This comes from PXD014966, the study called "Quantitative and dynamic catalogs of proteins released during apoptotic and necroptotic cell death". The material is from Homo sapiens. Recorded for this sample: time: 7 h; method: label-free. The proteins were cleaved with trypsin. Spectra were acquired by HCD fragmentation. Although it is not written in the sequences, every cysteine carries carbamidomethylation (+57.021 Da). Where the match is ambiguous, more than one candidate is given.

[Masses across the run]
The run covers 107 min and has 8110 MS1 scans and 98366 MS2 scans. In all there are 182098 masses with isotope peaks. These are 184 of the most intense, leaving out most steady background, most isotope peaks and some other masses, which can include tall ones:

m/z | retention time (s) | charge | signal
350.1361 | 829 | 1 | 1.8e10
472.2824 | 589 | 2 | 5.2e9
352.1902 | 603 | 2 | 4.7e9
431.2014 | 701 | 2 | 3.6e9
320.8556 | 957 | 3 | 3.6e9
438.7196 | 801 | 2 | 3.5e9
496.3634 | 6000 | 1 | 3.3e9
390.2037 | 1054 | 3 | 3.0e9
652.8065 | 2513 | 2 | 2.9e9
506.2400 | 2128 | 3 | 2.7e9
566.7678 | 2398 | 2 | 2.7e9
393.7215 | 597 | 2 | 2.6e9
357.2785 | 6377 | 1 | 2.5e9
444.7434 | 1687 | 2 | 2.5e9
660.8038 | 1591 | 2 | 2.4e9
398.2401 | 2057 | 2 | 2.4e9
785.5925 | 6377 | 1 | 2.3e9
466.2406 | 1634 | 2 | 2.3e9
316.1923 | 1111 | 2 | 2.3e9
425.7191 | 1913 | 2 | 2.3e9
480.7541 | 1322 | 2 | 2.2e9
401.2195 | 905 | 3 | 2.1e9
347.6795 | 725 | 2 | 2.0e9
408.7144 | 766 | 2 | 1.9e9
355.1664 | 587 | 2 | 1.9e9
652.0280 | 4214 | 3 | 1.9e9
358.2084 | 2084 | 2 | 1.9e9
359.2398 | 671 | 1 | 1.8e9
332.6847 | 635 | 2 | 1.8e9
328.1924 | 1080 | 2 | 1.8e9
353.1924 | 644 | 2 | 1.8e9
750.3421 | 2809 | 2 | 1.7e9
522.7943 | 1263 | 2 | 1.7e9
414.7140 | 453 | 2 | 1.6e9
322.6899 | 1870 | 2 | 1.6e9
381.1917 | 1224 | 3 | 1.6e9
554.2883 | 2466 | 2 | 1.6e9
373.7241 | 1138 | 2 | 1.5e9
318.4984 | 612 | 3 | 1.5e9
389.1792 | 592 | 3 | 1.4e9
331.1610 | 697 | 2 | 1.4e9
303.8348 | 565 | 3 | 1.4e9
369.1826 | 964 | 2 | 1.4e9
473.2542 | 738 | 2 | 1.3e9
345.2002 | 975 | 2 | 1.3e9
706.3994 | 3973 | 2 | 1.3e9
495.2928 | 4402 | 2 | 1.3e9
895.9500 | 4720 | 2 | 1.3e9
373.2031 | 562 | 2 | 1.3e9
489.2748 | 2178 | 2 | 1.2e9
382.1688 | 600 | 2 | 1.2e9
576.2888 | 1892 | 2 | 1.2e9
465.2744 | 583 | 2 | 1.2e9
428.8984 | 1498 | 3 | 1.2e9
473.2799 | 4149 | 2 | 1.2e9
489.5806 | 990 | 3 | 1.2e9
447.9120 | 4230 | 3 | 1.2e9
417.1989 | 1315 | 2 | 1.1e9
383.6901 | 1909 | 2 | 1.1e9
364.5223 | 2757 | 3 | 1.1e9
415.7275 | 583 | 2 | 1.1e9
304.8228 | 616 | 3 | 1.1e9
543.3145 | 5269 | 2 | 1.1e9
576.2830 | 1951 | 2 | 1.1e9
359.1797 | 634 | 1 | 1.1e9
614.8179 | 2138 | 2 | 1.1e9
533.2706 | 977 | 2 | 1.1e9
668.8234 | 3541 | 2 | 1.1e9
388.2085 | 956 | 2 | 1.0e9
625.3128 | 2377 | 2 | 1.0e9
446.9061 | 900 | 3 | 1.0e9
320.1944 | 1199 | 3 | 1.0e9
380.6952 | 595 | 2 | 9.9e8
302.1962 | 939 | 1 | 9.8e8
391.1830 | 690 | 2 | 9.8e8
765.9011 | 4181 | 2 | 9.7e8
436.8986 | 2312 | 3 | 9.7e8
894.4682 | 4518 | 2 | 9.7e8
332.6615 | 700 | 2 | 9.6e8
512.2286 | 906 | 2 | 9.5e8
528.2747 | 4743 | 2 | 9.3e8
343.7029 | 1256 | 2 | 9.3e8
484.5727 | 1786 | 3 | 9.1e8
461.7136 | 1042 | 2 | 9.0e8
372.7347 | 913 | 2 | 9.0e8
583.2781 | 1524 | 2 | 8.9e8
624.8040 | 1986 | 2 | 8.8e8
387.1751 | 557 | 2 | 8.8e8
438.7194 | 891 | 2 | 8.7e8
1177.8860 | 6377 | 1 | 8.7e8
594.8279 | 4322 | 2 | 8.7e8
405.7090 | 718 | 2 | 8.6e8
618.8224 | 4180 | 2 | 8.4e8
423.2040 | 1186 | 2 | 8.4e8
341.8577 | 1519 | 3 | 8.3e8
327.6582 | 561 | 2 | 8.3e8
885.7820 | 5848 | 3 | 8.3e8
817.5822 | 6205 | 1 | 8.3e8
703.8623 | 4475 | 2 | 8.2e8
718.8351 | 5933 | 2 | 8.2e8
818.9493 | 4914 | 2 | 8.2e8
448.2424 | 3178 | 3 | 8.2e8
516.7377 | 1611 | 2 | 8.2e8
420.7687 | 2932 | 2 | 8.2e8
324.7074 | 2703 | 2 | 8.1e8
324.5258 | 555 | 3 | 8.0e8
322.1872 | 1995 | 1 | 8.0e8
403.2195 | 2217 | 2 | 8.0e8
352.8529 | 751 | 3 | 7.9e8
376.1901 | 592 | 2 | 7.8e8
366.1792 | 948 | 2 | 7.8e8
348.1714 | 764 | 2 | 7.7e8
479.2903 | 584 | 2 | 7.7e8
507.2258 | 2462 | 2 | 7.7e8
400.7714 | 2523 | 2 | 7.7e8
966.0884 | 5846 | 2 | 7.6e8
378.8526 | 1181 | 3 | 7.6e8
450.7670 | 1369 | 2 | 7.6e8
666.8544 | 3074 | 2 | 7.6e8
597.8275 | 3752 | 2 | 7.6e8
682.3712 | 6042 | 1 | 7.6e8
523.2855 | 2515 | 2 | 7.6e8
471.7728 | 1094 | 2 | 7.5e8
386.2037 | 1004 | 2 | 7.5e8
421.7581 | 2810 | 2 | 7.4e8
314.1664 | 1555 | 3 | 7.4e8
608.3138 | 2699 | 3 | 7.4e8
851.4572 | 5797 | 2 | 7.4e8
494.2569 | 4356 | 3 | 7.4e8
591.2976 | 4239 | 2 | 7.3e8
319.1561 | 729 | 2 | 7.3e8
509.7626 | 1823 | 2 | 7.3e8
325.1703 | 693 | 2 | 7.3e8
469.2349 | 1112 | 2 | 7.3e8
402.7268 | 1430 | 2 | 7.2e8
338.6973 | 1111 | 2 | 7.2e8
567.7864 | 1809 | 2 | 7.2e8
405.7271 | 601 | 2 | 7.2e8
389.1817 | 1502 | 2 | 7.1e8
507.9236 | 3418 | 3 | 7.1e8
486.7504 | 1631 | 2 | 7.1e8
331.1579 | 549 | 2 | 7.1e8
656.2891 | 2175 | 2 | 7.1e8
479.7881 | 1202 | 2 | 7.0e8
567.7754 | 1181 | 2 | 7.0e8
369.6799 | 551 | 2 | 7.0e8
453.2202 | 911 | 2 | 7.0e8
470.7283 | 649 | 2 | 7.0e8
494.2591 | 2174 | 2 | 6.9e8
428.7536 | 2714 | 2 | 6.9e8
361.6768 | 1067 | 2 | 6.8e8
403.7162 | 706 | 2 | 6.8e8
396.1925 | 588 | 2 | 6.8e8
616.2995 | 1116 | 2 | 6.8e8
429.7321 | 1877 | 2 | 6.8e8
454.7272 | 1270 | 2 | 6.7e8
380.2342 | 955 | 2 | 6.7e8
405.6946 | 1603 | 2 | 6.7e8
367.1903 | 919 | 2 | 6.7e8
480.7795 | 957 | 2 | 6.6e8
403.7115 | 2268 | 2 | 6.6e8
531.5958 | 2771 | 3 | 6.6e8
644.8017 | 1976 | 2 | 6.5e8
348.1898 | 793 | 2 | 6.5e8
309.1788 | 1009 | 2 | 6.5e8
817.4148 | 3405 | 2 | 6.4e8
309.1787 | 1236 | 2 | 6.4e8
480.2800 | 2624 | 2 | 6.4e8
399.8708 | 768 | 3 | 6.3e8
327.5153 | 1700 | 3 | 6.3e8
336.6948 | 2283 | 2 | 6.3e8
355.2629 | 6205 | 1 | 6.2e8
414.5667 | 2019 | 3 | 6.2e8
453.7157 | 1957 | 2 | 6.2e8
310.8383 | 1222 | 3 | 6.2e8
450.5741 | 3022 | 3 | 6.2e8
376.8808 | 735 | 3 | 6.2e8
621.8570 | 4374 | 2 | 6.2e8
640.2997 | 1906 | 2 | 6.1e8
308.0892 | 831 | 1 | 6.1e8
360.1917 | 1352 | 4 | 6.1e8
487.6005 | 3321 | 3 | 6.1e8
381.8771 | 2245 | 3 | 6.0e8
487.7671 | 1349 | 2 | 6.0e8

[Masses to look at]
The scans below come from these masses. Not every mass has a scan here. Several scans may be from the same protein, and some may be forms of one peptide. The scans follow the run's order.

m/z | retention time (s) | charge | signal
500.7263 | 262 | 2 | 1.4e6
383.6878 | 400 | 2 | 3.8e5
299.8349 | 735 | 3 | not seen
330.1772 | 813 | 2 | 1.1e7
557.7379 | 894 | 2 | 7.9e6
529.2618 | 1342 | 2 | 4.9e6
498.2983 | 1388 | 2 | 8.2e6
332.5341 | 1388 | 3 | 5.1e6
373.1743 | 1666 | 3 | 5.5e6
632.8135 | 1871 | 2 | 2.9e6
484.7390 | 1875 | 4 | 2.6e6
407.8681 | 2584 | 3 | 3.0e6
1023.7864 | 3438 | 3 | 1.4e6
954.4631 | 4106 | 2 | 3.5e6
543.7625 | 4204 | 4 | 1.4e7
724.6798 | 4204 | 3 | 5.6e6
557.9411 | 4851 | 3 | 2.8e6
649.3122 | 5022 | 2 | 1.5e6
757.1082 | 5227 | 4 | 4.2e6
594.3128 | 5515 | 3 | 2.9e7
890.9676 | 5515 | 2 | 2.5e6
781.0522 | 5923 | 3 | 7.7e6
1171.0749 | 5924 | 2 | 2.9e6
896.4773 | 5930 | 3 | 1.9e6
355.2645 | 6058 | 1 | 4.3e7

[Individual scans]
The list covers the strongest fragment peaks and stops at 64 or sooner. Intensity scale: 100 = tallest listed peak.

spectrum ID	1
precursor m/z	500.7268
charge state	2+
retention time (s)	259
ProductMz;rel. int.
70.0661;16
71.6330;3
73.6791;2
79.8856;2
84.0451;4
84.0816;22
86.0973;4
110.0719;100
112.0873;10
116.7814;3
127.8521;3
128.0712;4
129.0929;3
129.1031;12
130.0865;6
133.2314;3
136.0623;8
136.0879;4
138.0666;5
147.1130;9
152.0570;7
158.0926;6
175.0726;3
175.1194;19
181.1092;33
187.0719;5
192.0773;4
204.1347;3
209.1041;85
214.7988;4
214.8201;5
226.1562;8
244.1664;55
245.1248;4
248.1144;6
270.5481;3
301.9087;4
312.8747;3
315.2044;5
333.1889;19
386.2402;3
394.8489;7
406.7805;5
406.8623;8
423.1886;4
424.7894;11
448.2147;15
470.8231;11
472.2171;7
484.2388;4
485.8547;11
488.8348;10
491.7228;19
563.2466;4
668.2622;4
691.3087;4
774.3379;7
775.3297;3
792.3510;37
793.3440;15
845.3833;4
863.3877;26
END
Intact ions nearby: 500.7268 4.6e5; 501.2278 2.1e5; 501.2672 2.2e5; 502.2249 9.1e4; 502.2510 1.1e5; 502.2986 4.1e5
Match: HATQDDASR
Confidence: 0.99
Source protein: EMILIN-2 (EMILIN2, Q9BXX0)
Identified fragments:
imm. Q-NH3	84.0451
imm. H	110.0719
imm. R-NH3	112.0873
y(1)-NH3	158.0926
y(1)	175.1194
a(2)	181.1092
int(DA)	187.0719
b(2)	209.1041
y(2)-NH3	245.1248
y(3)	333.1889
y(8)-H2O++	423.1886
y(4)	448.2147
p-H2O++	491.7228
y(5)	563.2466
b(6)	668.2622
y(6)	691.3087
y(7)-H2O	774.3379
y(7)-NH3	775.3297
y(7)	792.3510
y(8)-H2O	845.3833
y(8)	863.3877

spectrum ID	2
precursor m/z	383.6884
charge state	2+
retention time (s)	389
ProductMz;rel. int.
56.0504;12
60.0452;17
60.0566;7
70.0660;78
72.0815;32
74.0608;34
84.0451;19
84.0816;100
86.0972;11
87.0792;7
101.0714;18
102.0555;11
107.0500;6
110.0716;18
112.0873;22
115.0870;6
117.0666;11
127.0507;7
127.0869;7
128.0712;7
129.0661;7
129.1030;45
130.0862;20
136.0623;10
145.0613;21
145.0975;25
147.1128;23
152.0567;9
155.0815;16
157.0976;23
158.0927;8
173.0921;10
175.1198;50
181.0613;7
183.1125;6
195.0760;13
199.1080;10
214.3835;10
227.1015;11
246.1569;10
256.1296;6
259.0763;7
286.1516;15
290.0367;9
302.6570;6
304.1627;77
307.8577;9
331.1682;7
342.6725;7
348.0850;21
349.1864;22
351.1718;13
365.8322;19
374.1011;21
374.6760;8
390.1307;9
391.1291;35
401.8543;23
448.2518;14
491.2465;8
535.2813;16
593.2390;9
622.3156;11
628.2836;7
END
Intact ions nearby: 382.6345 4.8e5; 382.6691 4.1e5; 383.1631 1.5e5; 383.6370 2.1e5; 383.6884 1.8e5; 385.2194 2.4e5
Match: SGSSVSSR
Confidence: 0.98
Source protein: Periphilin-1 (PPHLN1, Q8NEY8)
Identified fragments:
a(1)	60.0452
imm. V	72.0815
imm. R-NH3	112.0873
a(2)	117.0666
b(2)-H2O	127.0507
b(2)	145.0613
y(1)-NH3	158.0927
y(1)	175.1198
y(6)-H2O++	302.6570
y(3)-H2O	331.1682
y(3)	349.1864
y(4)	448.2518
y(5)	535.2813
y(6)	622.3156

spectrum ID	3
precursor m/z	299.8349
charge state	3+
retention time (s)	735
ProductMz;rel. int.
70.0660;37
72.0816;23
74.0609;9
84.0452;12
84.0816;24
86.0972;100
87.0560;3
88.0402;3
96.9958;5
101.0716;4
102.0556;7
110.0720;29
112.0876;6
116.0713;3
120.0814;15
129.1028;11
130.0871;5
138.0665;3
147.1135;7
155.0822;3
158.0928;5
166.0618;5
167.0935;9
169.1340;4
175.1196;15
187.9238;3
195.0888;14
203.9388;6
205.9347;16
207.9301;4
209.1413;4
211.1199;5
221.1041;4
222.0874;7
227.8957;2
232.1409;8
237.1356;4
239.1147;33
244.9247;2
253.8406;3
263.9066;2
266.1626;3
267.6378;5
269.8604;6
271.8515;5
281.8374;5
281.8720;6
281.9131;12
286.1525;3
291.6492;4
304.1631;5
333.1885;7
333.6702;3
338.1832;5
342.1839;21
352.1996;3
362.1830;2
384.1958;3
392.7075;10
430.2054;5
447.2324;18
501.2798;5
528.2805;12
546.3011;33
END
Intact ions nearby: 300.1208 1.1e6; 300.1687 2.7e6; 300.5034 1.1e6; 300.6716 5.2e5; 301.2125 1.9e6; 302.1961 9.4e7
Match: LTHVNTGR
Confidence: 0.99
Source protein: Stromal cell-derived factor 2 (SDF2, Q99470)
Identified fragments:
imm. V	72.0816
imm. T	74.0609
imm. L/I	86.0972
imm. N	87.0560
imm. H	110.0720
imm. R-NH3	112.0876
y(1)-NH3	158.0928
y(1)	175.1196
int(HV-CO)	209.1413
int(TH-CO)	211.1199
int(TH-H2O)	221.1041
y(2)	232.1409
int(HV)	237.1356
int(TH)	239.1147
y(3)	333.1885
y(6)-NH3++	333.6702
int(THV)	338.1832
y(6)++	342.1839
b(3)	352.1996
y(7)-NH3++	384.1958
y(7)++	392.7075
y(4)-NH3	430.2054
y(4)	447.2324
y(5)	546.3011

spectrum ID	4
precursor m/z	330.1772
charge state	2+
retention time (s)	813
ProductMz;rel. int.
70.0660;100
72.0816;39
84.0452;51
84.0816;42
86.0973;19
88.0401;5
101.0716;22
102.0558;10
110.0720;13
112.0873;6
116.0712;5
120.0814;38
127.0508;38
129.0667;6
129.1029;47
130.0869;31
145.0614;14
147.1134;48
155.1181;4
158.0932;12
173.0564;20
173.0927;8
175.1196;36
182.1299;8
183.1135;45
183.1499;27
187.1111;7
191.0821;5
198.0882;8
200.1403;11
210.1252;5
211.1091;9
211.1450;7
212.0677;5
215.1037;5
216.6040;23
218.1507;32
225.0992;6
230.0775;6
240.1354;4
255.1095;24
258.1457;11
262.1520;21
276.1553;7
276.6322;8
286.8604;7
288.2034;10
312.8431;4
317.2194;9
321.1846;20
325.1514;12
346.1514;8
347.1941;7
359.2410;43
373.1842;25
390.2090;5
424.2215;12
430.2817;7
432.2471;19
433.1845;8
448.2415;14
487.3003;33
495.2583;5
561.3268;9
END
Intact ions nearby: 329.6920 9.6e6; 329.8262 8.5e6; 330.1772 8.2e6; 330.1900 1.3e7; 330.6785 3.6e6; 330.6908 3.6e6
Match: GDGAALR
Confidence: 0.95
Source protein: Pre-rRNA-processing protein TSR2 homolog (TSR2, Q969E8)
Identified fragments:
imm. L/I	86.0973
imm. D	88.0401
imm. R-NH3	112.0873
a(2)	145.0614
y(1)-NH3	158.0932
b(2)	173.0564
y(1)	175.1196
b(3)-H2O	212.0677
b(3)	230.0775
y(2)	288.2034
y(3)	359.2410
y(4)	430.2817
y(5)	487.3003

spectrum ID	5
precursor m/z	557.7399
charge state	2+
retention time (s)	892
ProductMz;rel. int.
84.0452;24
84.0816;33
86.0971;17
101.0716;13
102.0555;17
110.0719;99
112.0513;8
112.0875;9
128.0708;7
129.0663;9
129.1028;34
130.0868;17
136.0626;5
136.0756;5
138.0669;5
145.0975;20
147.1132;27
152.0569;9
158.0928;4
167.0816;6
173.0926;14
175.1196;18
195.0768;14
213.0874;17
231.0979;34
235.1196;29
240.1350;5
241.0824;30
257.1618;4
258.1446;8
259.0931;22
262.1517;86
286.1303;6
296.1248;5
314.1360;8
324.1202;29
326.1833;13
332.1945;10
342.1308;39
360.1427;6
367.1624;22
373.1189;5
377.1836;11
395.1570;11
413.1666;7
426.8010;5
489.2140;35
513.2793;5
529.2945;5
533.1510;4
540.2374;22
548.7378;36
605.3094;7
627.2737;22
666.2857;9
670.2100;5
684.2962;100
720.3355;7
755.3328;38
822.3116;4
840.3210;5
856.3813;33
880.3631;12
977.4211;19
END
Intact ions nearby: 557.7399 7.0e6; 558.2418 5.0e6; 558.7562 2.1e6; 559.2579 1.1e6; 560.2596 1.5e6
Match: HPCDCLGQK
Confidence: 0.99
Source protein: Activating signal cointegrator 1 (TRIP4, Q15650)
Identified fragments:
imm. Q-NH3	84.0452
imm. K-NH3	84.0816
imm. L/I	86.0971
imm. Q	101.0716
imm. H	110.0719
y(1)-H2O	129.1028
y(1)-NH3	130.0868
y(1)	147.1132
b(2)	235.1196
y(2)-H2O	257.1618
y(2)-NH3	258.1446
y(3)	332.1945
int(PCD)	373.1189
y(8)++	489.2140
int(PCDC)	533.1510
p-H2O++	548.7378
y(5)	605.3094
b(5)	670.2100
y(6)	720.3355
b(7)-H2O	822.3116
b(7)	840.3210
y(7)	880.3631
y(8)	977.4211
Another precursor seems to contribute: EETAGSYDSR [z=2] - y(1) 175.1196, b(2) 259.0931, y(2) 262.1517, b(3) 360.1427, y(5) 627.2737, y(6) 684.2962, y(7) 755.3328, y(8) 856.3813

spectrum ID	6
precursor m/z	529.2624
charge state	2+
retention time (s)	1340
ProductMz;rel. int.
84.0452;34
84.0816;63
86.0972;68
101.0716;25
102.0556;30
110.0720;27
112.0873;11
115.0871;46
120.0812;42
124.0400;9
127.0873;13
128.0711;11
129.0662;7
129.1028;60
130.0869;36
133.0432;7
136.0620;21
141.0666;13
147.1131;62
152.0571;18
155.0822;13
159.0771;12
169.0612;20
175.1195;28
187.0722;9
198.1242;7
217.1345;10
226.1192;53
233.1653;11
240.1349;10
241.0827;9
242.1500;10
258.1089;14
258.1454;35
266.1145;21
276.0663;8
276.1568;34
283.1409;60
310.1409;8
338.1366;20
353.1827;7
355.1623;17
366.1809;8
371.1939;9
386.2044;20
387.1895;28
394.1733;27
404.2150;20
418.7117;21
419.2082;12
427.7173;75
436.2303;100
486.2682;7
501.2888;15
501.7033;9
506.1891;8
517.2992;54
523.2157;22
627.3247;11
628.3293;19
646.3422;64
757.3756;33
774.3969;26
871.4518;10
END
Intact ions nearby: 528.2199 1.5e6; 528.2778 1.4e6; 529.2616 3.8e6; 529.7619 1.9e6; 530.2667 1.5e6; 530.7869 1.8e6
Match: EGPQELQEK
Confidence: 0.99
Source protein: EMILIN-2 (EMILIN2, Q9BXX0)
Identified fragments:
imm. E-H2O	84.0452
imm. K-NH3	84.0816
imm. L/I	86.0972
imm. Q	101.0716
a(1)	102.0556
int(GP-CO)	127.0873
y(1)-H2O	129.1028
y(1)-NH3	130.0869
y(1)	147.1131
int(GP)	155.0822
a(2)	159.0771
b(2)-H2O	169.0612
b(2)	187.0722
int(PQ-CO)	198.1242
int(PQ)	226.1192
int(LQ)	242.1500
int(QE)	258.1089
y(2)-H2O	258.1454
b(3)-H2O	266.1145
y(2)	276.1568
int(GPQ)	283.1409
int(QEL-H2O)	353.1827
int(PQE)	355.1623
int(QEL)	371.1939
y(3)-H2O	386.2044
y(3)-NH3	387.1895
b(4)-H2O	394.1733
y(3)	404.2150
y(7)-NH3++	427.7173
y(7)++	436.2303
y(4)	517.2992
b(5)-H2O	523.2157
y(5)-H2O	628.3293
y(5)	646.3422
y(6)-NH3	757.3756
y(6)	774.3969
y(7)	871.4518

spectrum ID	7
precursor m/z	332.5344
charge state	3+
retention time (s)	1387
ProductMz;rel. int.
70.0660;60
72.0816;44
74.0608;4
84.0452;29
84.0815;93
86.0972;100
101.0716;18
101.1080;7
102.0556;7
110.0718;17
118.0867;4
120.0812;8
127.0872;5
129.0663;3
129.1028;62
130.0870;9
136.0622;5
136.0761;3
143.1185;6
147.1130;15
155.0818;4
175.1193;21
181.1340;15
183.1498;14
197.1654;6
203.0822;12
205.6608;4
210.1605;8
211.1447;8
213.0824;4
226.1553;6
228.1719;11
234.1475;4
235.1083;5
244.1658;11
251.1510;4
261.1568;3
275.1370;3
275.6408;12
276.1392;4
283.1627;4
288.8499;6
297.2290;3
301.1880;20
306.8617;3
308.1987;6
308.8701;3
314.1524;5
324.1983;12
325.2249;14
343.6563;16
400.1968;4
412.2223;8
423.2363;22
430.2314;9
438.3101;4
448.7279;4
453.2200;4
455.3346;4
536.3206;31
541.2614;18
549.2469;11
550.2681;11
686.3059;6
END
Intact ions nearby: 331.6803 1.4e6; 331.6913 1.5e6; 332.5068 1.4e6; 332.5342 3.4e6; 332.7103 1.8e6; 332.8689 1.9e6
Match: KVPLQEGPK
Confidence: 0.99
Source protein: Tyrosine-protein phosphatase non-receptor type 12 (PTPN12, Q05209)
Identified fragments:
imm. P	70.0660
imm. V	72.0816
y(1)++	74.0608
imm. E-H2O	84.0452
imm. K-NH3	84.0815
imm. L/I	86.0972
imm. Q	101.0716
a(1)	101.1080
imm. E	102.0556
int(GP-CO)	127.0872
y(1)-H2O	129.1028
y(1)-NH3	130.0870
y(1)	147.1130
int(GP)	155.0818
b(2)-H2O	210.1605
b(2)-NH3	211.1447
y(2)-H2O	226.1553
b(2)	228.1719
y(2)	244.1658
a(3)	297.2290
y(3)	301.1880
b(3)-NH3	308.1987
b(3)	325.2249
y(4)-H2O	412.2223
y(4)	430.2314
b(4)	438.3101
y(5)-NH3	541.2614

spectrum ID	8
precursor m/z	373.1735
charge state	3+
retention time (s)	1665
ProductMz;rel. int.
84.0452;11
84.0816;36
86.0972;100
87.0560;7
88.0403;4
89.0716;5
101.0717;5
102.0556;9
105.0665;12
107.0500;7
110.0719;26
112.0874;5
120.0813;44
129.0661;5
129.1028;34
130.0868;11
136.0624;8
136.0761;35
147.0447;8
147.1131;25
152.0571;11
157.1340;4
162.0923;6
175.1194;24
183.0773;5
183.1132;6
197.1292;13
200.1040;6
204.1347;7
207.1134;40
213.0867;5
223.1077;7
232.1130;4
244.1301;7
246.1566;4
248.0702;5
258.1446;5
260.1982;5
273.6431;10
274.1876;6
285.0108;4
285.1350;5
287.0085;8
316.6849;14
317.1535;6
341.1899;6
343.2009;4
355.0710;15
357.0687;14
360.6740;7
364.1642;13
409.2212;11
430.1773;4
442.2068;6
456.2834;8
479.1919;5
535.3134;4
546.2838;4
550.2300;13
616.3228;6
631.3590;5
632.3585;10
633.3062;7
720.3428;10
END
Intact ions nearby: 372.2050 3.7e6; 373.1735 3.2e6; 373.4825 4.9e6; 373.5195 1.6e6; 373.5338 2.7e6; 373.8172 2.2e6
Match: SFYSSHYAR
Confidence: 0.99
Source protein: Periphilin-1 (PPHLN1, Q8NEY8)
Identified fragments:
imm. H	110.0719
imm. R-NH3	112.0874
imm. F	120.0813
imm. Y	136.0761
y(1)	175.1194
a(2)	207.1134
y(2)	246.1566
y(4)++	273.6431
y(5)++	317.1535
y(6)++	360.6740
y(3)	409.2212
y(7)++	442.2068
y(4)	546.2838
y(5)	633.3062
y(6)	720.3428

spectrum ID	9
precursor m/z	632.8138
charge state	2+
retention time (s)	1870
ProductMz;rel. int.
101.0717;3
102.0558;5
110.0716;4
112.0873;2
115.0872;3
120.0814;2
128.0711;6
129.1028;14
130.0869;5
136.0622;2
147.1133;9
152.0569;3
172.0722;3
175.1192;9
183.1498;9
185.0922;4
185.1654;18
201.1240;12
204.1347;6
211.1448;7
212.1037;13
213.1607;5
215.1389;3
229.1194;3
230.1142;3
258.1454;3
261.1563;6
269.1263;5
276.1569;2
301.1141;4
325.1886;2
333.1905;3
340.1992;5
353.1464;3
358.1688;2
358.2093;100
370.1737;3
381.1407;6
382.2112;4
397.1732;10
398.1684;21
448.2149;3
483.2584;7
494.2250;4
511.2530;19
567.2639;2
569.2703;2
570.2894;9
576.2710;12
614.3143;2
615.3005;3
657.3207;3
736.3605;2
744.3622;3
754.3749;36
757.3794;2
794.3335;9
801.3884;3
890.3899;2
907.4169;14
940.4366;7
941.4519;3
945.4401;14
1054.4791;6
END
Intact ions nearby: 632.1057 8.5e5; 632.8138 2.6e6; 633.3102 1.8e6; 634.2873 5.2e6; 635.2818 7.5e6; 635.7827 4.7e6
Match: LPNGEPSPDPGGK
Confidence: 0.99
Source protein: TSC22 domain family protein 4 (TSC22D4, Q9Y3Q8)
Identified fragments:
imm. E	102.0558
y(1)-H2O	129.1028
y(1)-NH3	130.0869
y(1)	147.1133
int(NG)	172.0722
a(2)	183.1498
int(PS)	185.0922
y(2)	204.1347
b(2)	211.1448
int(PN)	212.1037
y(3)	261.1563
int(PNG)	269.1263
int(NGE)	301.1141
b(3)	325.1886
y(4)-H2O	340.1992
y(4)	358.2093
b(4)	382.2112
int(PSPD)	397.1732
int(PNGE)	398.1684
a(5)	483.2584
b(5)-NH3	494.2250
b(5)	511.2530
y(12)-H2O++	567.2639
y(6)	570.2894
y(12)++	576.2710
y(7)	657.3207
y(8)-H2O	736.3605
y(8)	754.3749
b(9)-NH3	890.3899
b(9)	907.4169
y(10)	940.4366
y(11)	1054.4791

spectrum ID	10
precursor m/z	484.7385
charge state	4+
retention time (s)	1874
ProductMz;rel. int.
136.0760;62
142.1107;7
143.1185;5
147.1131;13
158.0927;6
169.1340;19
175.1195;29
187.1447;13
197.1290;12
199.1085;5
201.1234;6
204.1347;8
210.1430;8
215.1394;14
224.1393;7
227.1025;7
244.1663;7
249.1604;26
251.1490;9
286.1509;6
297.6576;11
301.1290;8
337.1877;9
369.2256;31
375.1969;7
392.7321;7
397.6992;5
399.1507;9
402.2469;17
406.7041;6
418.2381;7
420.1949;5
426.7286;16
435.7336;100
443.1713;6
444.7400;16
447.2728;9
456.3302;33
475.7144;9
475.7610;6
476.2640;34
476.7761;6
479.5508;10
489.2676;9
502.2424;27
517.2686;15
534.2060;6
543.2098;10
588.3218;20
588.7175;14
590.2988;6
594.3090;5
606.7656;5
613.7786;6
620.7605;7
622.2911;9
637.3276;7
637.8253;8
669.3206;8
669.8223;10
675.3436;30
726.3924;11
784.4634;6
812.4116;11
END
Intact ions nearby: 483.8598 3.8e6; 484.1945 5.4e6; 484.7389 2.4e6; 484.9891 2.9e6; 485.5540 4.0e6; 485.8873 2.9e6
Match: PVLHM[+15.9949]VSSEQHSADLNR
Confidence: 0.99
Source protein: Tyrosine-protein phosphatase non-receptor type 12 (PTPN12, Q05209)
Identified fragments:
y(1)-NH3	158.0927
a(2)	169.1340
y(1)	175.1195
b(2)	197.1290
b(4)++	224.1393
b(5)++	297.6576
y(7)-H2O++	397.6992
y(3)	402.2469
y(7)++	406.7041
b(4)	447.2728
y(4)	517.2686
b(5)	594.3090
y(11)-NH3++	613.7786
y(11)++	622.2911
y(6)	675.3436

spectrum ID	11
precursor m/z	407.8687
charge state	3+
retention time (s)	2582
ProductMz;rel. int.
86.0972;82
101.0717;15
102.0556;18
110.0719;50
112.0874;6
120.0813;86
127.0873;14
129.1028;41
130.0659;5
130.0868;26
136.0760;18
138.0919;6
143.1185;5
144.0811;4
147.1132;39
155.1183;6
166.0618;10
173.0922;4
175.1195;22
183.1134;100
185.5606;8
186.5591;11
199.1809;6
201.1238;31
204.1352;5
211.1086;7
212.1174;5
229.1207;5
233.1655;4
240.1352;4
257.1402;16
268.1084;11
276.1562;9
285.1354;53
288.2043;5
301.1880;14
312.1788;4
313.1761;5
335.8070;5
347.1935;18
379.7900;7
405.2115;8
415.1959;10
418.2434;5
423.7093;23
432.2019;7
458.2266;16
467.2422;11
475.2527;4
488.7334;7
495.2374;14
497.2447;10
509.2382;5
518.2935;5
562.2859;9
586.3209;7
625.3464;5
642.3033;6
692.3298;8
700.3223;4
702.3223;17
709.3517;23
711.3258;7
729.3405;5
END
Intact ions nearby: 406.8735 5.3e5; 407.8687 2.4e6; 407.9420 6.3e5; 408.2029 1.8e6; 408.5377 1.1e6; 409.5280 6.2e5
Match: EVFHFSQAEK
Confidence: 0.99
Source protein: E3 ubiquitin-protein transferase MAEA (MAEA, Q7L5Y9)
Identified fragments:
imm. Q	101.0717
a(1)	102.0556
imm. H	110.0719
imm. F	120.0813
y(1)-H2O	129.1028
y(2)-NH3++	130.0659
y(1)-NH3	130.0868
y(1)	147.1132
a(2)	201.1238
b(2)-H2O	211.1086
b(2)	229.1207
int(FH-CO)	257.1402
y(2)	276.1562
int(FH)	285.1354
y(3)	347.1935
y(7)-NH3++	415.1959
y(7)++	423.7093
int(FHF)	432.2019
y(4)-NH3	458.2266
y(4)	475.2527
y(8)-NH3++	488.7334
b(4)-H2O	495.2374
y(8)++	497.2447
y(5)	562.2859
b(5)-H2O	642.3033
y(6)-NH3	692.3298
y(6)	709.3517
b(6)-H2O	729.3405

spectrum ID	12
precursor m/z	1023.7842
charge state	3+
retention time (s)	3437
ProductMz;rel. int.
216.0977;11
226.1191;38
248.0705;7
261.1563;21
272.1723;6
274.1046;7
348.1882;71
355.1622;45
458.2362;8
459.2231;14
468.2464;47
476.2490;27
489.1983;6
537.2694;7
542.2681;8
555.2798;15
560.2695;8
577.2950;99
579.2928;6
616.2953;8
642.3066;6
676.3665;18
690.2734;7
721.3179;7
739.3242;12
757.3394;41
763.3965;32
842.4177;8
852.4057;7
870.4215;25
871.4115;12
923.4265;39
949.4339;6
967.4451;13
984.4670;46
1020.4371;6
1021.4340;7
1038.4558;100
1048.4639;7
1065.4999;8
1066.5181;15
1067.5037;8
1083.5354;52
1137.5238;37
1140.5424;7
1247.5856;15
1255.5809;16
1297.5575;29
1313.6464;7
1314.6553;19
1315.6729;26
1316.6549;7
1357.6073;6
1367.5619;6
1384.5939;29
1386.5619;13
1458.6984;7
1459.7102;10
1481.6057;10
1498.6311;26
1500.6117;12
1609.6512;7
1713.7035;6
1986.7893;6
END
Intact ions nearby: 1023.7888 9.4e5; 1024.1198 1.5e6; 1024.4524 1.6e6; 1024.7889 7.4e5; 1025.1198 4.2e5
Match: PQELSSDLNVGDTSQNSCVDCSVTQSNK
Confidence: 0.99
Source protein: Tyrosine-protein phosphatase non-receptor type 12 (PTPN12, Q05209)
Identified fragments:
int(SQ)	216.0977
b(2)	226.1191
int(SC)	248.0705
y(2)	261.1563
int(GDT)	274.1046
y(3)	348.1882
b(3)	355.1622
y(4)-H2O	458.2362
y(4)-NH3	459.2231
b(4)	468.2464
y(4)	476.2490
b(5)-H2O	537.2694
b(5)	555.2798
y(5)-NH3	560.2695
y(5)	577.2950
b(6)	642.3066
y(6)	676.3665
b(7)-H2O	739.3242
b(7)	757.3394
y(7)	763.3965
b(8)-H2O	852.4057
b(8)	870.4215
y(8)	923.4265
b(9)-NH3	967.4451
b(9)	984.4670
y(9)-H2O	1020.4371
y(9)-NH3	1021.4340
y(9)	1038.4558
b(10)	1083.5354
y(10)	1137.5238
b(12)	1255.5809
y(11)	1297.5575
y(12)-NH3	1367.5619
y(12)	1384.5939
y(13)-NH3	1481.6057
y(13)	1498.6311
y(14)-NH3	1609.6512

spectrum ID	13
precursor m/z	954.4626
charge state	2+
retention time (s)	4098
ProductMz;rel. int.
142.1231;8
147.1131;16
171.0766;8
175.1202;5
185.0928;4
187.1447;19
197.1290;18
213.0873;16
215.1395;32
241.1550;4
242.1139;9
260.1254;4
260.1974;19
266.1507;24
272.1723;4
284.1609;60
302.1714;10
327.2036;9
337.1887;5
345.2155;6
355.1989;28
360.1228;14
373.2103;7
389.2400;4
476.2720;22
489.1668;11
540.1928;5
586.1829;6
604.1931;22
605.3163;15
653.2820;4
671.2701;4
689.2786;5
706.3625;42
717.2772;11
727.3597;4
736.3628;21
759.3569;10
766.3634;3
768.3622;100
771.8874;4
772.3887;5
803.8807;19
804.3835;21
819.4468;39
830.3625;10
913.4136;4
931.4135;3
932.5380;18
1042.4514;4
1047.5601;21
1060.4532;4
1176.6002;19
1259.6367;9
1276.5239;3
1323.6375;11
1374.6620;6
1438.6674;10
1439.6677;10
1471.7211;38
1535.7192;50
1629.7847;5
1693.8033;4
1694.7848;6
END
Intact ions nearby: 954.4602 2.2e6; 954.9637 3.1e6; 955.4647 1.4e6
Match: ITSAPDM[+15.9949]EDILTESEIK
Confidence: 0.99
Source protein: Translin-associated protein X (TSNAX, Q99598)
Identified fragments:
y(1)	147.1131
int(PD-CO)	185.0928
a(2)	187.1447
b(2)-H2O	197.1290
int(PD)	213.0873
b(2)	215.1395
int(TSA-H2O)	242.1139
int(TSA)	260.1254
y(2)	260.1974
b(3)-H2O	284.1609
b(3)	302.1714
a(4)	345.2155
b(4)-H2O	355.1989
int(PDM[+15.9949])	360.1228
b(4)	373.2103
y(3)	389.2400
y(4)	476.2720
int(PDM[+15.9949]E)	489.1668
int(PDM[+15.9949]ED)	604.1931
y(5)	605.3163
y(6)	706.3625
int(PDM[+15.9949]EDI)	717.2772
y(13)-CH4SO++	736.3628
y(13)-H2O++	759.3569
y(13)++	768.3622
y(14)-CH4SO++	771.8874
y(14)-CH4SO++ M+1	772.3887
y(14)++	803.8807
y(14)++ M+1	804.3835
y(7)	819.4468
y(8)	932.5380
y(9)	1047.5601
y(10)	1176.6002
y(11)-CH4SO	1259.6367
y(11)	1323.6375
y(12)-CH4SO	1374.6620
y(12)	1438.6674
y(12) M+1	1439.6677
y(13)-CH4SO	1471.7211
y(13)	1535.7192
y(15)-CH4SO	1629.7847

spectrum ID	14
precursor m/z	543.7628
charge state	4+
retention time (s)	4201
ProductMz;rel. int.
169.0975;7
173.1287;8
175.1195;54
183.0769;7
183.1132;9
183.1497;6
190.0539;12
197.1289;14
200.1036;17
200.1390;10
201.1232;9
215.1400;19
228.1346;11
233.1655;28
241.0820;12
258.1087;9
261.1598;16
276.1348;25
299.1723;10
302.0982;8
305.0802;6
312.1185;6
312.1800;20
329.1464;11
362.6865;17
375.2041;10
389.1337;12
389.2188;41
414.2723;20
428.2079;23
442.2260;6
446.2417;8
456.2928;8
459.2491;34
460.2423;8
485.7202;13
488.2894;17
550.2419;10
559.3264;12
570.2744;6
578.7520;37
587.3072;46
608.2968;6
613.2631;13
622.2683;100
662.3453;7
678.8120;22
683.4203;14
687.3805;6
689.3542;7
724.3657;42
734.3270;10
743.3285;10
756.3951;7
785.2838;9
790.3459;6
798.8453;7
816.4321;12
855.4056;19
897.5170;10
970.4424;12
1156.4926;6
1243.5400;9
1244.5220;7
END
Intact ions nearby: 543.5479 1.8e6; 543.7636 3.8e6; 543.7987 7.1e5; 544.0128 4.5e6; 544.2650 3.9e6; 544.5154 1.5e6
Match: IFQVAQELSGEDMHQFHR
Confidence: 0.99
Source protein: Translin-associated protein X (TSNAX, Q99598)
Identified fragments:
int(LS-CO)	173.1287
y(1)	175.1195
int(LS-H2O)	183.1132
int(AQ)	200.1036
int(QV-CO)	200.1390
int(LS)	201.1232
int(QV)	228.1346
a(2)	233.1655
int(QE)	258.1087
b(2)	261.1598
int(FQ)	276.1348
int(QVA)	299.1723
int(GED)	302.0982
y(2)	312.1800
int(AQE)	329.1464
y(5)++	362.6865
int(FQV)	375.2041
int(SGED)	389.1337
b(3)	389.2188
y(6)++	428.2079
y(3)-NH3	442.2260
int(FQVA)	446.2417
y(3)	459.2491
y(7)++	485.7202
b(4)	488.2894
y(8)++	550.2419
b(5)	559.3264
y(4)-NH3	570.2744
y(9)++	578.7520
y(4)	587.3072
y(10)-H2O++	613.2631
y(10)++	622.2683
y(11)++	678.8120
b(6)	687.3805
y(5)	724.3657
y(12)-H2O++	734.3270
y(12)++	743.3285
y(13)-NH3++	798.8453
b(7)	816.4321
y(6)	855.4056
y(7)	970.4424
y(9)	1156.4926
y(10)	1243.5400

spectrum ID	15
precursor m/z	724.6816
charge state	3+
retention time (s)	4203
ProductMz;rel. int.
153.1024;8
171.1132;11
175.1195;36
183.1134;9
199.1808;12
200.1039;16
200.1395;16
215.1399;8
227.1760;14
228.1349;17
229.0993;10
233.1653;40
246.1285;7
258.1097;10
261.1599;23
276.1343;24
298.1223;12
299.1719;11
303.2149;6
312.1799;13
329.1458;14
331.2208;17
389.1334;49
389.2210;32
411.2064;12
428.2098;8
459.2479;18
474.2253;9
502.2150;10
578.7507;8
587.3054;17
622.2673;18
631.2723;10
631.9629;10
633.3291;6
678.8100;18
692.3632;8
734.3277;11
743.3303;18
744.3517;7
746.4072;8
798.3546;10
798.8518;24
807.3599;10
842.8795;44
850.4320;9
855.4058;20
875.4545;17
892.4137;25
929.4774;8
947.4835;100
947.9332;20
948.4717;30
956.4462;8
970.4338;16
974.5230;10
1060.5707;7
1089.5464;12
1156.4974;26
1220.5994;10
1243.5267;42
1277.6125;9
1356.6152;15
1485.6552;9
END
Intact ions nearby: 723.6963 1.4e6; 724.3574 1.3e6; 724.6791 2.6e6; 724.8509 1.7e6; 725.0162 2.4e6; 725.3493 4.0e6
The same neutral mass as scan 14, at another charge and at about the same time. Recurring here: that scan's y(6)++, y(7), y(9), y(9)++, y(10), y(10)++, y(11)++ and y(12)++.
Match: IFQVAQELSGEDMHQFHR
Confidence: 0.99
Source protein: Translin-associated protein X (TSNAX, Q99598)
Identified fragments:
int(VA)	171.1132
y(1)	175.1195
int(AQ)	200.1039
int(QV-CO)	200.1395
int(QV)	228.1349
a(2)	233.1653
int(QE)	258.1097
b(2)	261.1599
int(FQ)	276.1343
int(QVA)	299.1719
y(2)	312.1799
int(AQE)	329.1458
int(SGED)	389.1334
b(3)	389.2210
y(6)++	428.2098
y(3)	459.2479
y(9)++	578.7507
y(4)	587.3054
y(10)++	622.2673
y(11)++	678.8100
y(12)-H2O++	734.3277
y(12)++	743.3303
y(13)-H2O++	798.3546
y(13)-NH3++	798.8518
y(13)++	807.3599
y(14)++	842.8795
y(6)	855.4058
y(15)++	892.4137
y(16)-NH3++	947.9332
y(16)++	956.4462
y(7)	970.4338
y(9)	1156.4974
y(10)	1243.5267
y(11)	1356.6152
y(12)	1485.6552

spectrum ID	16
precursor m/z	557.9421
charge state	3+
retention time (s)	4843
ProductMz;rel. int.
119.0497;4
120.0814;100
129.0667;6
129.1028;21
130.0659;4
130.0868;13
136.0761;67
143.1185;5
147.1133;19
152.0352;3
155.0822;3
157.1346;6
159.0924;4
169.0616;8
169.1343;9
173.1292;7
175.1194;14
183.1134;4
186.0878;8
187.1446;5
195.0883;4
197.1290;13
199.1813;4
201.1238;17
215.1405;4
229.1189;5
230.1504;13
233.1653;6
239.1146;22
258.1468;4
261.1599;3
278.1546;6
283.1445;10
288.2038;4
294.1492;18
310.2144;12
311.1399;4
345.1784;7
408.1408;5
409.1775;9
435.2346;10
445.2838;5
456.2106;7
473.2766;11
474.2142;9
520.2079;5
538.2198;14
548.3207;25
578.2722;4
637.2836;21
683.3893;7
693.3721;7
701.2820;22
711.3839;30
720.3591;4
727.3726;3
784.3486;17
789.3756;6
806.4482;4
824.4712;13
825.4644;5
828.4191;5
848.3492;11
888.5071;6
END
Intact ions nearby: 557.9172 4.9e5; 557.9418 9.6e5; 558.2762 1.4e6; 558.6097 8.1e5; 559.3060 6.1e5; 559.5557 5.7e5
Match: THPVLYLFYEDM[+15.9949]K
Confidence: 0.99
Source protein: Sulfotransferase 1A1 (SULT1A1, P50225) (or a close relative)
Identified fragments:
imm. F	120.0814
y(1)-H2O	129.1028
y(1)-NH3	130.0868
imm. Y	136.0761
y(1)	147.1133
int(PV-CO)	169.1343
int(PV)	197.1290
y(2)-CH4SO	230.1504
int(LF-CO)	233.1653
b(2)	239.1146
int(LF)	261.1599
int(FY-CO)	283.1445
y(2)	294.1492
int(PVL)	310.2144
int(FY)	311.1399
y(3)-CH4SO	345.1784
int(YED)	408.1408
y(3)	409.1775
b(4)	435.2346
int(PVLY)	473.2766
y(4)-H2O	520.2079
y(4)	538.2198
b(5)	548.3207
y(5)-CH4SO	637.2836
a(6)	683.3893
b(6)-H2O	693.3721
y(5)	701.2820
b(6)	711.3839
y(6)-CH4SO	784.3486
b(7)	824.4712
y(6)	848.3492

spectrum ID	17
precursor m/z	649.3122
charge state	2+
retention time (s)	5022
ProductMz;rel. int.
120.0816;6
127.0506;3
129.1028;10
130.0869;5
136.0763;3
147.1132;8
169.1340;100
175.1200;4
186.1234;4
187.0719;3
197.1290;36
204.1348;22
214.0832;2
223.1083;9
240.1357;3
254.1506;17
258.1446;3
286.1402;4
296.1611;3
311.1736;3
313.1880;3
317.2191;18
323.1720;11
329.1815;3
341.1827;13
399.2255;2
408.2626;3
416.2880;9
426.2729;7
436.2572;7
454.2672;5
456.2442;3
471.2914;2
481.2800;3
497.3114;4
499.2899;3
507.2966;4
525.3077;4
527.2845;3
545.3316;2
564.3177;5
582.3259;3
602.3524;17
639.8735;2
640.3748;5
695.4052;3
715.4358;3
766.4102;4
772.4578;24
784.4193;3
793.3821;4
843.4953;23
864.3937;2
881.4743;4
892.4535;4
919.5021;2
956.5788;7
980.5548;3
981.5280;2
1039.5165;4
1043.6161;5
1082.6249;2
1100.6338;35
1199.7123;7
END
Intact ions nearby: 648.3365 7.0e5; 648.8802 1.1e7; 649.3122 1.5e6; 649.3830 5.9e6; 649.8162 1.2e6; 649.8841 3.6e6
Match: unassigned

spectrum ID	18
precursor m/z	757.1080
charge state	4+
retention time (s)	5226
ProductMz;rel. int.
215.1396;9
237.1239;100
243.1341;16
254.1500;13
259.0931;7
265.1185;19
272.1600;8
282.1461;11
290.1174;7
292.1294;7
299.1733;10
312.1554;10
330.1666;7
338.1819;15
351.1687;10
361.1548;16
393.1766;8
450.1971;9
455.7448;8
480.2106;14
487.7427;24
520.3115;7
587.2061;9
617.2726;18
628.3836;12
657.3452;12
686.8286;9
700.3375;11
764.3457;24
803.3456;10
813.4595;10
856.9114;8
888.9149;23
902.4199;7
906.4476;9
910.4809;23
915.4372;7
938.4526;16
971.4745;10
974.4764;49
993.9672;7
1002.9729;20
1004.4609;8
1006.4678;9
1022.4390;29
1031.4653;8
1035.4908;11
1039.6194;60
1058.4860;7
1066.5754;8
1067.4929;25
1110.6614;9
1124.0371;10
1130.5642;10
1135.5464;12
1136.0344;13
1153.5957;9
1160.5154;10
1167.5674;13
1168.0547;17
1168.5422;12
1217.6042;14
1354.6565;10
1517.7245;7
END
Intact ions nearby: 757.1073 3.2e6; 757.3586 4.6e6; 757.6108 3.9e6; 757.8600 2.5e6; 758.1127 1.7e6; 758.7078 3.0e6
Match: TYQGLESLEEVCVYHSGVPIFHEGM[+15.9949]K
Confidence: 0.99
Source protein: Cysteine and histidine-rich domain-containing protein 1 (CHORDC1, Q9UHD1)
Identified fragments:
int(LE-CO)	215.1396
a(2)	237.1239
int(LE)	243.1341
int(GVP)	254.1500
int(EE)	259.0931
b(2)	265.1185
int(YQ)	292.1294
int(QGL)	299.1733
int(LES-H2O)	312.1554
int(LES)	330.1666
y(3)	351.1687
b(3)	393.1766
b(4)	450.1971
y(8)-CH4SO++	455.7448
y(4)	480.2106
y(8)++	487.7427
y(5)	617.2726
y(6)-CH4SO	700.3375
y(6)	764.3457
y(15)-CH4SO++	856.9114
y(15)++	888.9149
y(16)-CH4SO++	906.4476
y(8)-CH4SO	910.4809
y(16)++	938.4526
y(8)	974.4764
y(17)-H2O++	993.9672
y(17)++	1002.9729
b(9)-NH3	1004.4609
y(18)-CH4SO++	1035.4908
y(18)-H2O++	1058.4860
y(10)-CH4SO	1066.5754
y(18)++	1067.4929
y(19)++	1124.0371
y(10)	1130.5642
y(20)-CH4SO++	1135.5464
y(11)-CH4SO	1153.5957
y(20)++	1167.5674
y(11)	1217.6042
y(12)	1354.6565
y(13)	1517.7245

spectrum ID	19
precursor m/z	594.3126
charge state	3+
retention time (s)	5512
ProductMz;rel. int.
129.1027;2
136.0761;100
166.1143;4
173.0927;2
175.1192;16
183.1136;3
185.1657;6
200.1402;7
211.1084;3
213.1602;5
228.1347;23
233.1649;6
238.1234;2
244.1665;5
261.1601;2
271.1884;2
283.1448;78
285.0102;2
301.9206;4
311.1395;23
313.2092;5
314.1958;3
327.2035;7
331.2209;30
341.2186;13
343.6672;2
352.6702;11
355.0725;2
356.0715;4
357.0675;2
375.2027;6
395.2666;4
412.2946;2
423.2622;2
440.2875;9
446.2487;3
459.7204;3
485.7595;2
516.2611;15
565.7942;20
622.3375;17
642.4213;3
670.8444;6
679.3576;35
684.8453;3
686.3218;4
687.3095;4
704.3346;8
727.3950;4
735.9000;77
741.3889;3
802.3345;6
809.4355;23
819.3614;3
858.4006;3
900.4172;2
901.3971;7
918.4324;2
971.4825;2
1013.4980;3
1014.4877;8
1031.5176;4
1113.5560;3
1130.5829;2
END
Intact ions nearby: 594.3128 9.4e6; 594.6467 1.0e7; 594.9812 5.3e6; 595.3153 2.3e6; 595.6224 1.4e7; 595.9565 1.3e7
Match: YFLNLVLVDEEDRR
Confidence: 0.99
Source protein: Vacuolar protein sorting-associated protein 26A (VPS26A, O75436)
Identified fragments:
imm. Y	136.0761
y(2)++	166.1143
y(1)	175.1192
int(LV-CO)	185.1657
int(LN-CO)	200.1402
int(LV)	213.1602
int(LN)	228.1347
int(FL-CO)	233.1649
int(FL)	261.1601
a(2)	283.1448
b(2)	311.1395
y(2)-H2O	313.2092
y(2)-NH3	314.1958
int(NLV)	327.2035
y(2)	331.2209
int(LNL)	341.2186
y(5)-H2O++	343.6672
y(5)++	352.6702
int(FLN)	375.2027
int(LNLV)	440.2875
y(3)	446.2487
y(7)++	459.7204
y(8)++	516.2611
y(9)++	565.7942
y(10)++	622.3375
y(11)-NH3++	670.8444
y(11)++	679.3576
y(5)-H2O	686.3218
y(5)-NH3	687.3095
y(5)	704.3346
y(12)-NH3++	727.3950
y(12)++	735.9000
y(6)-NH3	802.3345
y(13)++	809.4355
y(6)	819.3614
y(7)-H2O	900.4172
y(7)-NH3	901.3971
y(7)	918.4324
y(8)-H2O	1013.4980
y(8)-NH3	1014.4877
y(8)	1031.5176
y(9)-NH3	1113.5560
y(9)	1130.5829

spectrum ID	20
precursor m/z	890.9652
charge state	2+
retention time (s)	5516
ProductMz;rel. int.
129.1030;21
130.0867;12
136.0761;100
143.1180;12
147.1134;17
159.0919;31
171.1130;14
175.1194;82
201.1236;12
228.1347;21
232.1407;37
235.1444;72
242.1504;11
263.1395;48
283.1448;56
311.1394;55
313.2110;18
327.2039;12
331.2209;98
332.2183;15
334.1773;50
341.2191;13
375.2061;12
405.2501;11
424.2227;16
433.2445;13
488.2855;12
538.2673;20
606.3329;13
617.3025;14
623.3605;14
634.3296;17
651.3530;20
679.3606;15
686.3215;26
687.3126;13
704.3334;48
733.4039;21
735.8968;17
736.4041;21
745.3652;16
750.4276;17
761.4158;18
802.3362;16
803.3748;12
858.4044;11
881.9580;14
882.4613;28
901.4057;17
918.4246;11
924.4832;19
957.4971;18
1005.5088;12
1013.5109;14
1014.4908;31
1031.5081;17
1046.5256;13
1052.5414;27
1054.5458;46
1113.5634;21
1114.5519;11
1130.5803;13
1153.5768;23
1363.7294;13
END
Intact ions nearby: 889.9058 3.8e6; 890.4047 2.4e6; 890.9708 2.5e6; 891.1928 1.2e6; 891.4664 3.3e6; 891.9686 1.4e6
The same neutral mass as scan 19, at another charge and at about the same time. Recurring here: that scan's y(1), y(2), y(5), y(7), y(8), y(9), y(11)++ and y(12)++.
Match: YFLNLVLVDEEDRR
Confidence: 0.99
Source protein: Vacuolar protein sorting-associated protein 26A (VPS26A, O75436)
Identified fragments:
imm. Y	136.0761
y(1)	175.1194
int(LN)	228.1347
a(2)	283.1448
b(2)	311.1394
y(2)-H2O	313.2110
int(NLV)	327.2039
y(2)	331.2209
int(LNL)	341.2191
int(FLN)	375.2061
b(3)	424.2227
int(FLNL)	488.2855
b(4)	538.2673
a(5)	623.3605
b(5)-NH3	634.3296
b(5)	651.3530
y(11)++	679.3606
y(5)-H2O	686.3215
y(5)-NH3	687.3126
y(5)	704.3334
b(6)-NH3	733.4039
y(12)++	735.8968
y(12)++ M+1	736.4041
b(6)	750.4276
y(6)-NH3	802.3362
p-H2O++	881.9580
p-NH3++	882.4613
y(7)-NH3	901.4057
y(7)	918.4246
y(8)-H2O	1013.5109
y(8)-NH3	1014.4908
y(8)	1031.5081
y(9)-NH3	1113.5634
y(9)	1130.5803

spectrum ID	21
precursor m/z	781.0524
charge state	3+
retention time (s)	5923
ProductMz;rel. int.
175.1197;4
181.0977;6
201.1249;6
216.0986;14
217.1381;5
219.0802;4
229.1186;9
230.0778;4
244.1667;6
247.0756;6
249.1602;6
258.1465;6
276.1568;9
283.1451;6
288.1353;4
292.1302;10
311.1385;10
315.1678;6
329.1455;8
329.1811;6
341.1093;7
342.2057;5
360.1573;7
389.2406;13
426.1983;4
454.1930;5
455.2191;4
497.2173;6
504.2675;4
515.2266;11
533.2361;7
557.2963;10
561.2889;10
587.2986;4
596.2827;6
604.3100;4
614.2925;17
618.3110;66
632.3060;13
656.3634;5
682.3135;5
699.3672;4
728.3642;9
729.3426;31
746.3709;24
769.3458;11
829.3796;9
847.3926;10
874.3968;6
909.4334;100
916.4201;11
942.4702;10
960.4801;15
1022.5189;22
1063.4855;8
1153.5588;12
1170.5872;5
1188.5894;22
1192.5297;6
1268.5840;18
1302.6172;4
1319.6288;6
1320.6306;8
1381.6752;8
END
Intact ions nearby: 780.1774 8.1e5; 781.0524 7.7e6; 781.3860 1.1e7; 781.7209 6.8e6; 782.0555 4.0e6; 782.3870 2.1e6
Match: SGTTWVSQILDMIYQGGDLEK
Confidence: 0.99
Source protein: Sulfotransferase 1A1 (SULT1A1, P50225) (or a close relative)
Identified fragments:
int(LD-CO)	201.1249
int(SQ)	216.0986
int(DM-CO)	219.0802
int(LD)	229.1186
int(GGD)	230.0778
int(DM)	247.0756
y(2)-H2O	258.1465
y(2)	276.1568
int(TW)	288.1353
int(YQ)	292.1302
int(VSQ)	315.1678
b(4)-H2O	329.1455
int(SQI)	329.1811
int(ILD)	342.2057
int(LDM)	360.1573
y(3)	389.2406
y(8)++	455.2191
y(4)	504.2675
b(5)-H2O	515.2266
b(5)	533.2361
y(5)	561.2889
a(6)	604.3100
b(6)-H2O	614.2925
y(6)	618.3110
b(6)	632.3060
y(7)-H2O	728.3642
y(7)-NH3	729.3426
y(7)	746.3709
b(8)-H2O	829.3796
b(8)	847.3926
y(8)	909.4334
b(9)-H2O	942.4702
b(9)	960.4801
y(9)	1022.5189
y(10)	1153.5588
b(11)-H2O	1170.5872
b(11)	1188.5894
y(11)	1268.5840
b(12)-NH3	1302.6172
b(12)	1319.6288
b(12) M+1	1320.6306
y(12)	1381.6752

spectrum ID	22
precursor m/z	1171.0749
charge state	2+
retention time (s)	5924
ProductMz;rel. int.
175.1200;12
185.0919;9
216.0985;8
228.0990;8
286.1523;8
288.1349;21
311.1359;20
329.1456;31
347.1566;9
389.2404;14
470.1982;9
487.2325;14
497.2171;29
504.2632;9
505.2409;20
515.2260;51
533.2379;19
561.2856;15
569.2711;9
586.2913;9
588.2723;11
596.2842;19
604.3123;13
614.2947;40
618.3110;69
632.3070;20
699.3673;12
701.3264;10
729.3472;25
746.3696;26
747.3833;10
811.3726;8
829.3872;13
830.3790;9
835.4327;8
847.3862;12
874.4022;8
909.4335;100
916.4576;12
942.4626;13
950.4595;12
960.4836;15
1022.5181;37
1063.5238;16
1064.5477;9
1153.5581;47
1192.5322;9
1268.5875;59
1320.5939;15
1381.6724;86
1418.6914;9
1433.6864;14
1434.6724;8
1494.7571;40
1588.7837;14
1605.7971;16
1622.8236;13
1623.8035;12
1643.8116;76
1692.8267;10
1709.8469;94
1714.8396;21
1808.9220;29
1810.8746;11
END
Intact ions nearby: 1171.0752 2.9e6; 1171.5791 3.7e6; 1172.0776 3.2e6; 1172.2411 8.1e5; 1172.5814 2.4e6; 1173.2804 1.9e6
The same neutral mass as scan 21, at another charge and at about the same time. The peaks in common include scan 21's y(5), y(6), y(7), y(8), y(9), y(10), y(11) and y(12).
Match: SGTTWVSQILDMIYQGGDLEK
Confidence: 0.99
Source protein: Sulfotransferase 1A1 (SULT1A1, P50225) (or a close relative)
Identified fragments:
int(SQ)	216.0985
b(3)-H2O	228.0990
int(TW)	288.1349
b(4)-H2O	329.1456
b(4)	347.1566
y(3)	389.2404
y(4)	504.2632
a(5)	505.2409
b(5)-H2O	515.2260
b(5)	533.2379
y(5)	561.2856
a(6)	604.3123
b(6)-H2O	614.2947
y(6)	618.3110
b(6)	632.3070
b(7)-H2O	701.3264
y(7)-NH3	729.3472
y(7)	746.3696
b(8)-H2O	829.3872
y(8)	909.4335
b(9)-H2O	942.4626
b(9)	960.4836
y(9)	1022.5181
y(10)	1153.5581
y(11)	1268.5875
y(12)	1381.6724
y(13)	1494.7571
y(14)-NH3	1605.7971
y(14)	1622.8236
y(15)-NH3	1692.8267
y(15)	1709.8469
y(16)	1808.9220

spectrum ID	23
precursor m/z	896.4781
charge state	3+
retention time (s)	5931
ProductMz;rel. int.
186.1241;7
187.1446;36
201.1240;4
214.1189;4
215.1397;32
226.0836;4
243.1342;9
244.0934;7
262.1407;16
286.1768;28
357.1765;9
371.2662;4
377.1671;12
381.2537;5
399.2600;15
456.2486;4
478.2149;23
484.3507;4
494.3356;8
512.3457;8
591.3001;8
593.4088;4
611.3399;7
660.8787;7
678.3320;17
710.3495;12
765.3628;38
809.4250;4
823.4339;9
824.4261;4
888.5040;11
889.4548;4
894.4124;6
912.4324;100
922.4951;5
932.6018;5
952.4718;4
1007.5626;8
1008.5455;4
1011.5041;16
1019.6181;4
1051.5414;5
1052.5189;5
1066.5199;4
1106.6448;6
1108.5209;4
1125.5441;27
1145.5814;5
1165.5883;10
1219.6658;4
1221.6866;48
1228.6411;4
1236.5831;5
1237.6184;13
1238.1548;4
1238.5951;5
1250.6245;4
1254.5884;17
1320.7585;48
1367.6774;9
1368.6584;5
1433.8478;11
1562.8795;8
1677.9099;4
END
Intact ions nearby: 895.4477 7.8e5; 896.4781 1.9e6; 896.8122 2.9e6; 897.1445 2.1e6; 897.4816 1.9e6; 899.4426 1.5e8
Match: TLALLVLAHSSDVLENVFSSLTDDK
Confidence: 0.99
Source protein: Golgi phosphoprotein 3-like (GOLPH3L, Q9H4A5)
Identified fragments:
int(NV-CO)	186.1241
a(2)	187.1446
int(SL)	201.1240
int(NV)	214.1189
b(2)	215.1397
int(EN-H2O)	226.0836
int(LE)	243.1342
int(EN)	244.0934
y(2)	262.1407
b(3)	286.1768
int(LEN)	357.1765
a(4)	371.2662
y(3)	377.1671
b(4)-H2O	381.2537
b(4)	399.2600
int(VLEN)	456.2486
y(4)	478.2149
a(5)	484.3507
b(5)-H2O	494.3356
b(5)	512.3457
y(5)	591.3001
b(6)-H2O	593.4088
b(12)++	611.3399
b(13)++	660.8787
y(6)	678.3320
y(7)	765.3628
b(17)++	888.5040
y(8)-H2O	894.4124
y(8)	912.4324
b(9)	932.6018
y(9)	1011.5041
b(10)	1019.6181
y(10)-NH3	1108.5209
y(10)	1125.5441
b(12)	1221.6866
y(23)-NH3++	1228.6411
y(11)-H2O	1236.5831
y(11)	1254.5884
b(13)	1320.7585
y(12)	1367.6774
b(14)	1433.8478
b(15)	1562.8795

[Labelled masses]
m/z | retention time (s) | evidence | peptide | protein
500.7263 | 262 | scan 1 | HATQDDASR | EMILIN2
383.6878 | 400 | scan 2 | SGSSVSSR | PPHLN1
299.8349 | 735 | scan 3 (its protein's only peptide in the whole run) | LTHVNTGR | SDF2 (rests on one peptide)
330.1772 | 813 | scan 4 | GDGAALR | TSR2
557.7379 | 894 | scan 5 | HPCDCLGQK | TRIP4
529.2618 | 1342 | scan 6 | EGPQELQEK | EMILIN2
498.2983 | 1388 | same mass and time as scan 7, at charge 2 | KVPLQEGPK | PTPN12
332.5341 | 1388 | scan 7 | KVPLQEGPK | PTPN12
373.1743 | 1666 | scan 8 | SFYSSHYAR | PPHLN1
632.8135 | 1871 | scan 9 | LPNGEPSPDPGGK | TSC22D4
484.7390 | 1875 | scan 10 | PVLHM[+15.9949]VSSEQHSADLNR | PTPN12
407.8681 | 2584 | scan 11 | EVFHFSQAEK | MAEA
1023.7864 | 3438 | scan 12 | PQELSSDLNVGDTSQNSCVDCSVTQSNK | PTPN12
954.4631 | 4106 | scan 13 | ITSAPDM[+15.9949]EDILTESEIK | TSNAX
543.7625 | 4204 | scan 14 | IFQVAQELSGEDMHQFHR | TSNAX
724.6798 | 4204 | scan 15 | IFQVAQELSGEDMHQFHR | TSNAX
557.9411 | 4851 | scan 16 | THPVLYLFYEDM[+15.9949]K | SULT1A1 (or a close relative)
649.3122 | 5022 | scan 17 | unknown | -
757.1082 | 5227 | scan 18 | TYQGLESLEEVCVYHSGVPIFHEGM[+15.9949]K | CHORDC1
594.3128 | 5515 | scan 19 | YFLNLVLVDEEDRR | VPS26A
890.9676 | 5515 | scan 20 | YFLNLVLVDEEDRR | VPS26A
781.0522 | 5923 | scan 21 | SGTTWVSQILDMIYQGGDLEK | SULT1A1 (or a close relative)
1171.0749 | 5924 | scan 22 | SGTTWVSQILDMIYQGGDLEK | SULT1A1 (or a close relative)
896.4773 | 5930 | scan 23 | TLALLVLAHSSDVLENVFSSLTDDK | GOLPH3L
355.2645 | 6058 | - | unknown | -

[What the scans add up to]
- Scans 1 and 6: 2 peptides of EMILIN-2 (EMILIN2, Q9BXX0). These scans cover residues 174-182 and 214-222 of its 1053 residues.
- Scans 2 and 8: 2 peptides of Periphilin-1 (PPHLN1, Q8NEY8). These scans cover residues 110-118 and 145-152 of its 458 residues.
- Scans 7, 10 and 12: 3 peptides of Tyrosine-protein phosphatase non-receptor type 12 (PTPN12, Q05209). These scans cover residues 391-407, 440-448 and 478-505 of its 780 residues.
- Scans 13, 14 and 15: 2 peptides of Translin-associated protein X (TSNAX, Q99598). These scans cover residues 77-93 and 101-118 of its 290 residues.
- Scans 16, 21 and 22: 2 peptides of Sulfotransferase 1A1 (SULT1A1, P50225). These scans cover residues 49-69 and 185-197 of its 295 residues. Each could also come from a close relative.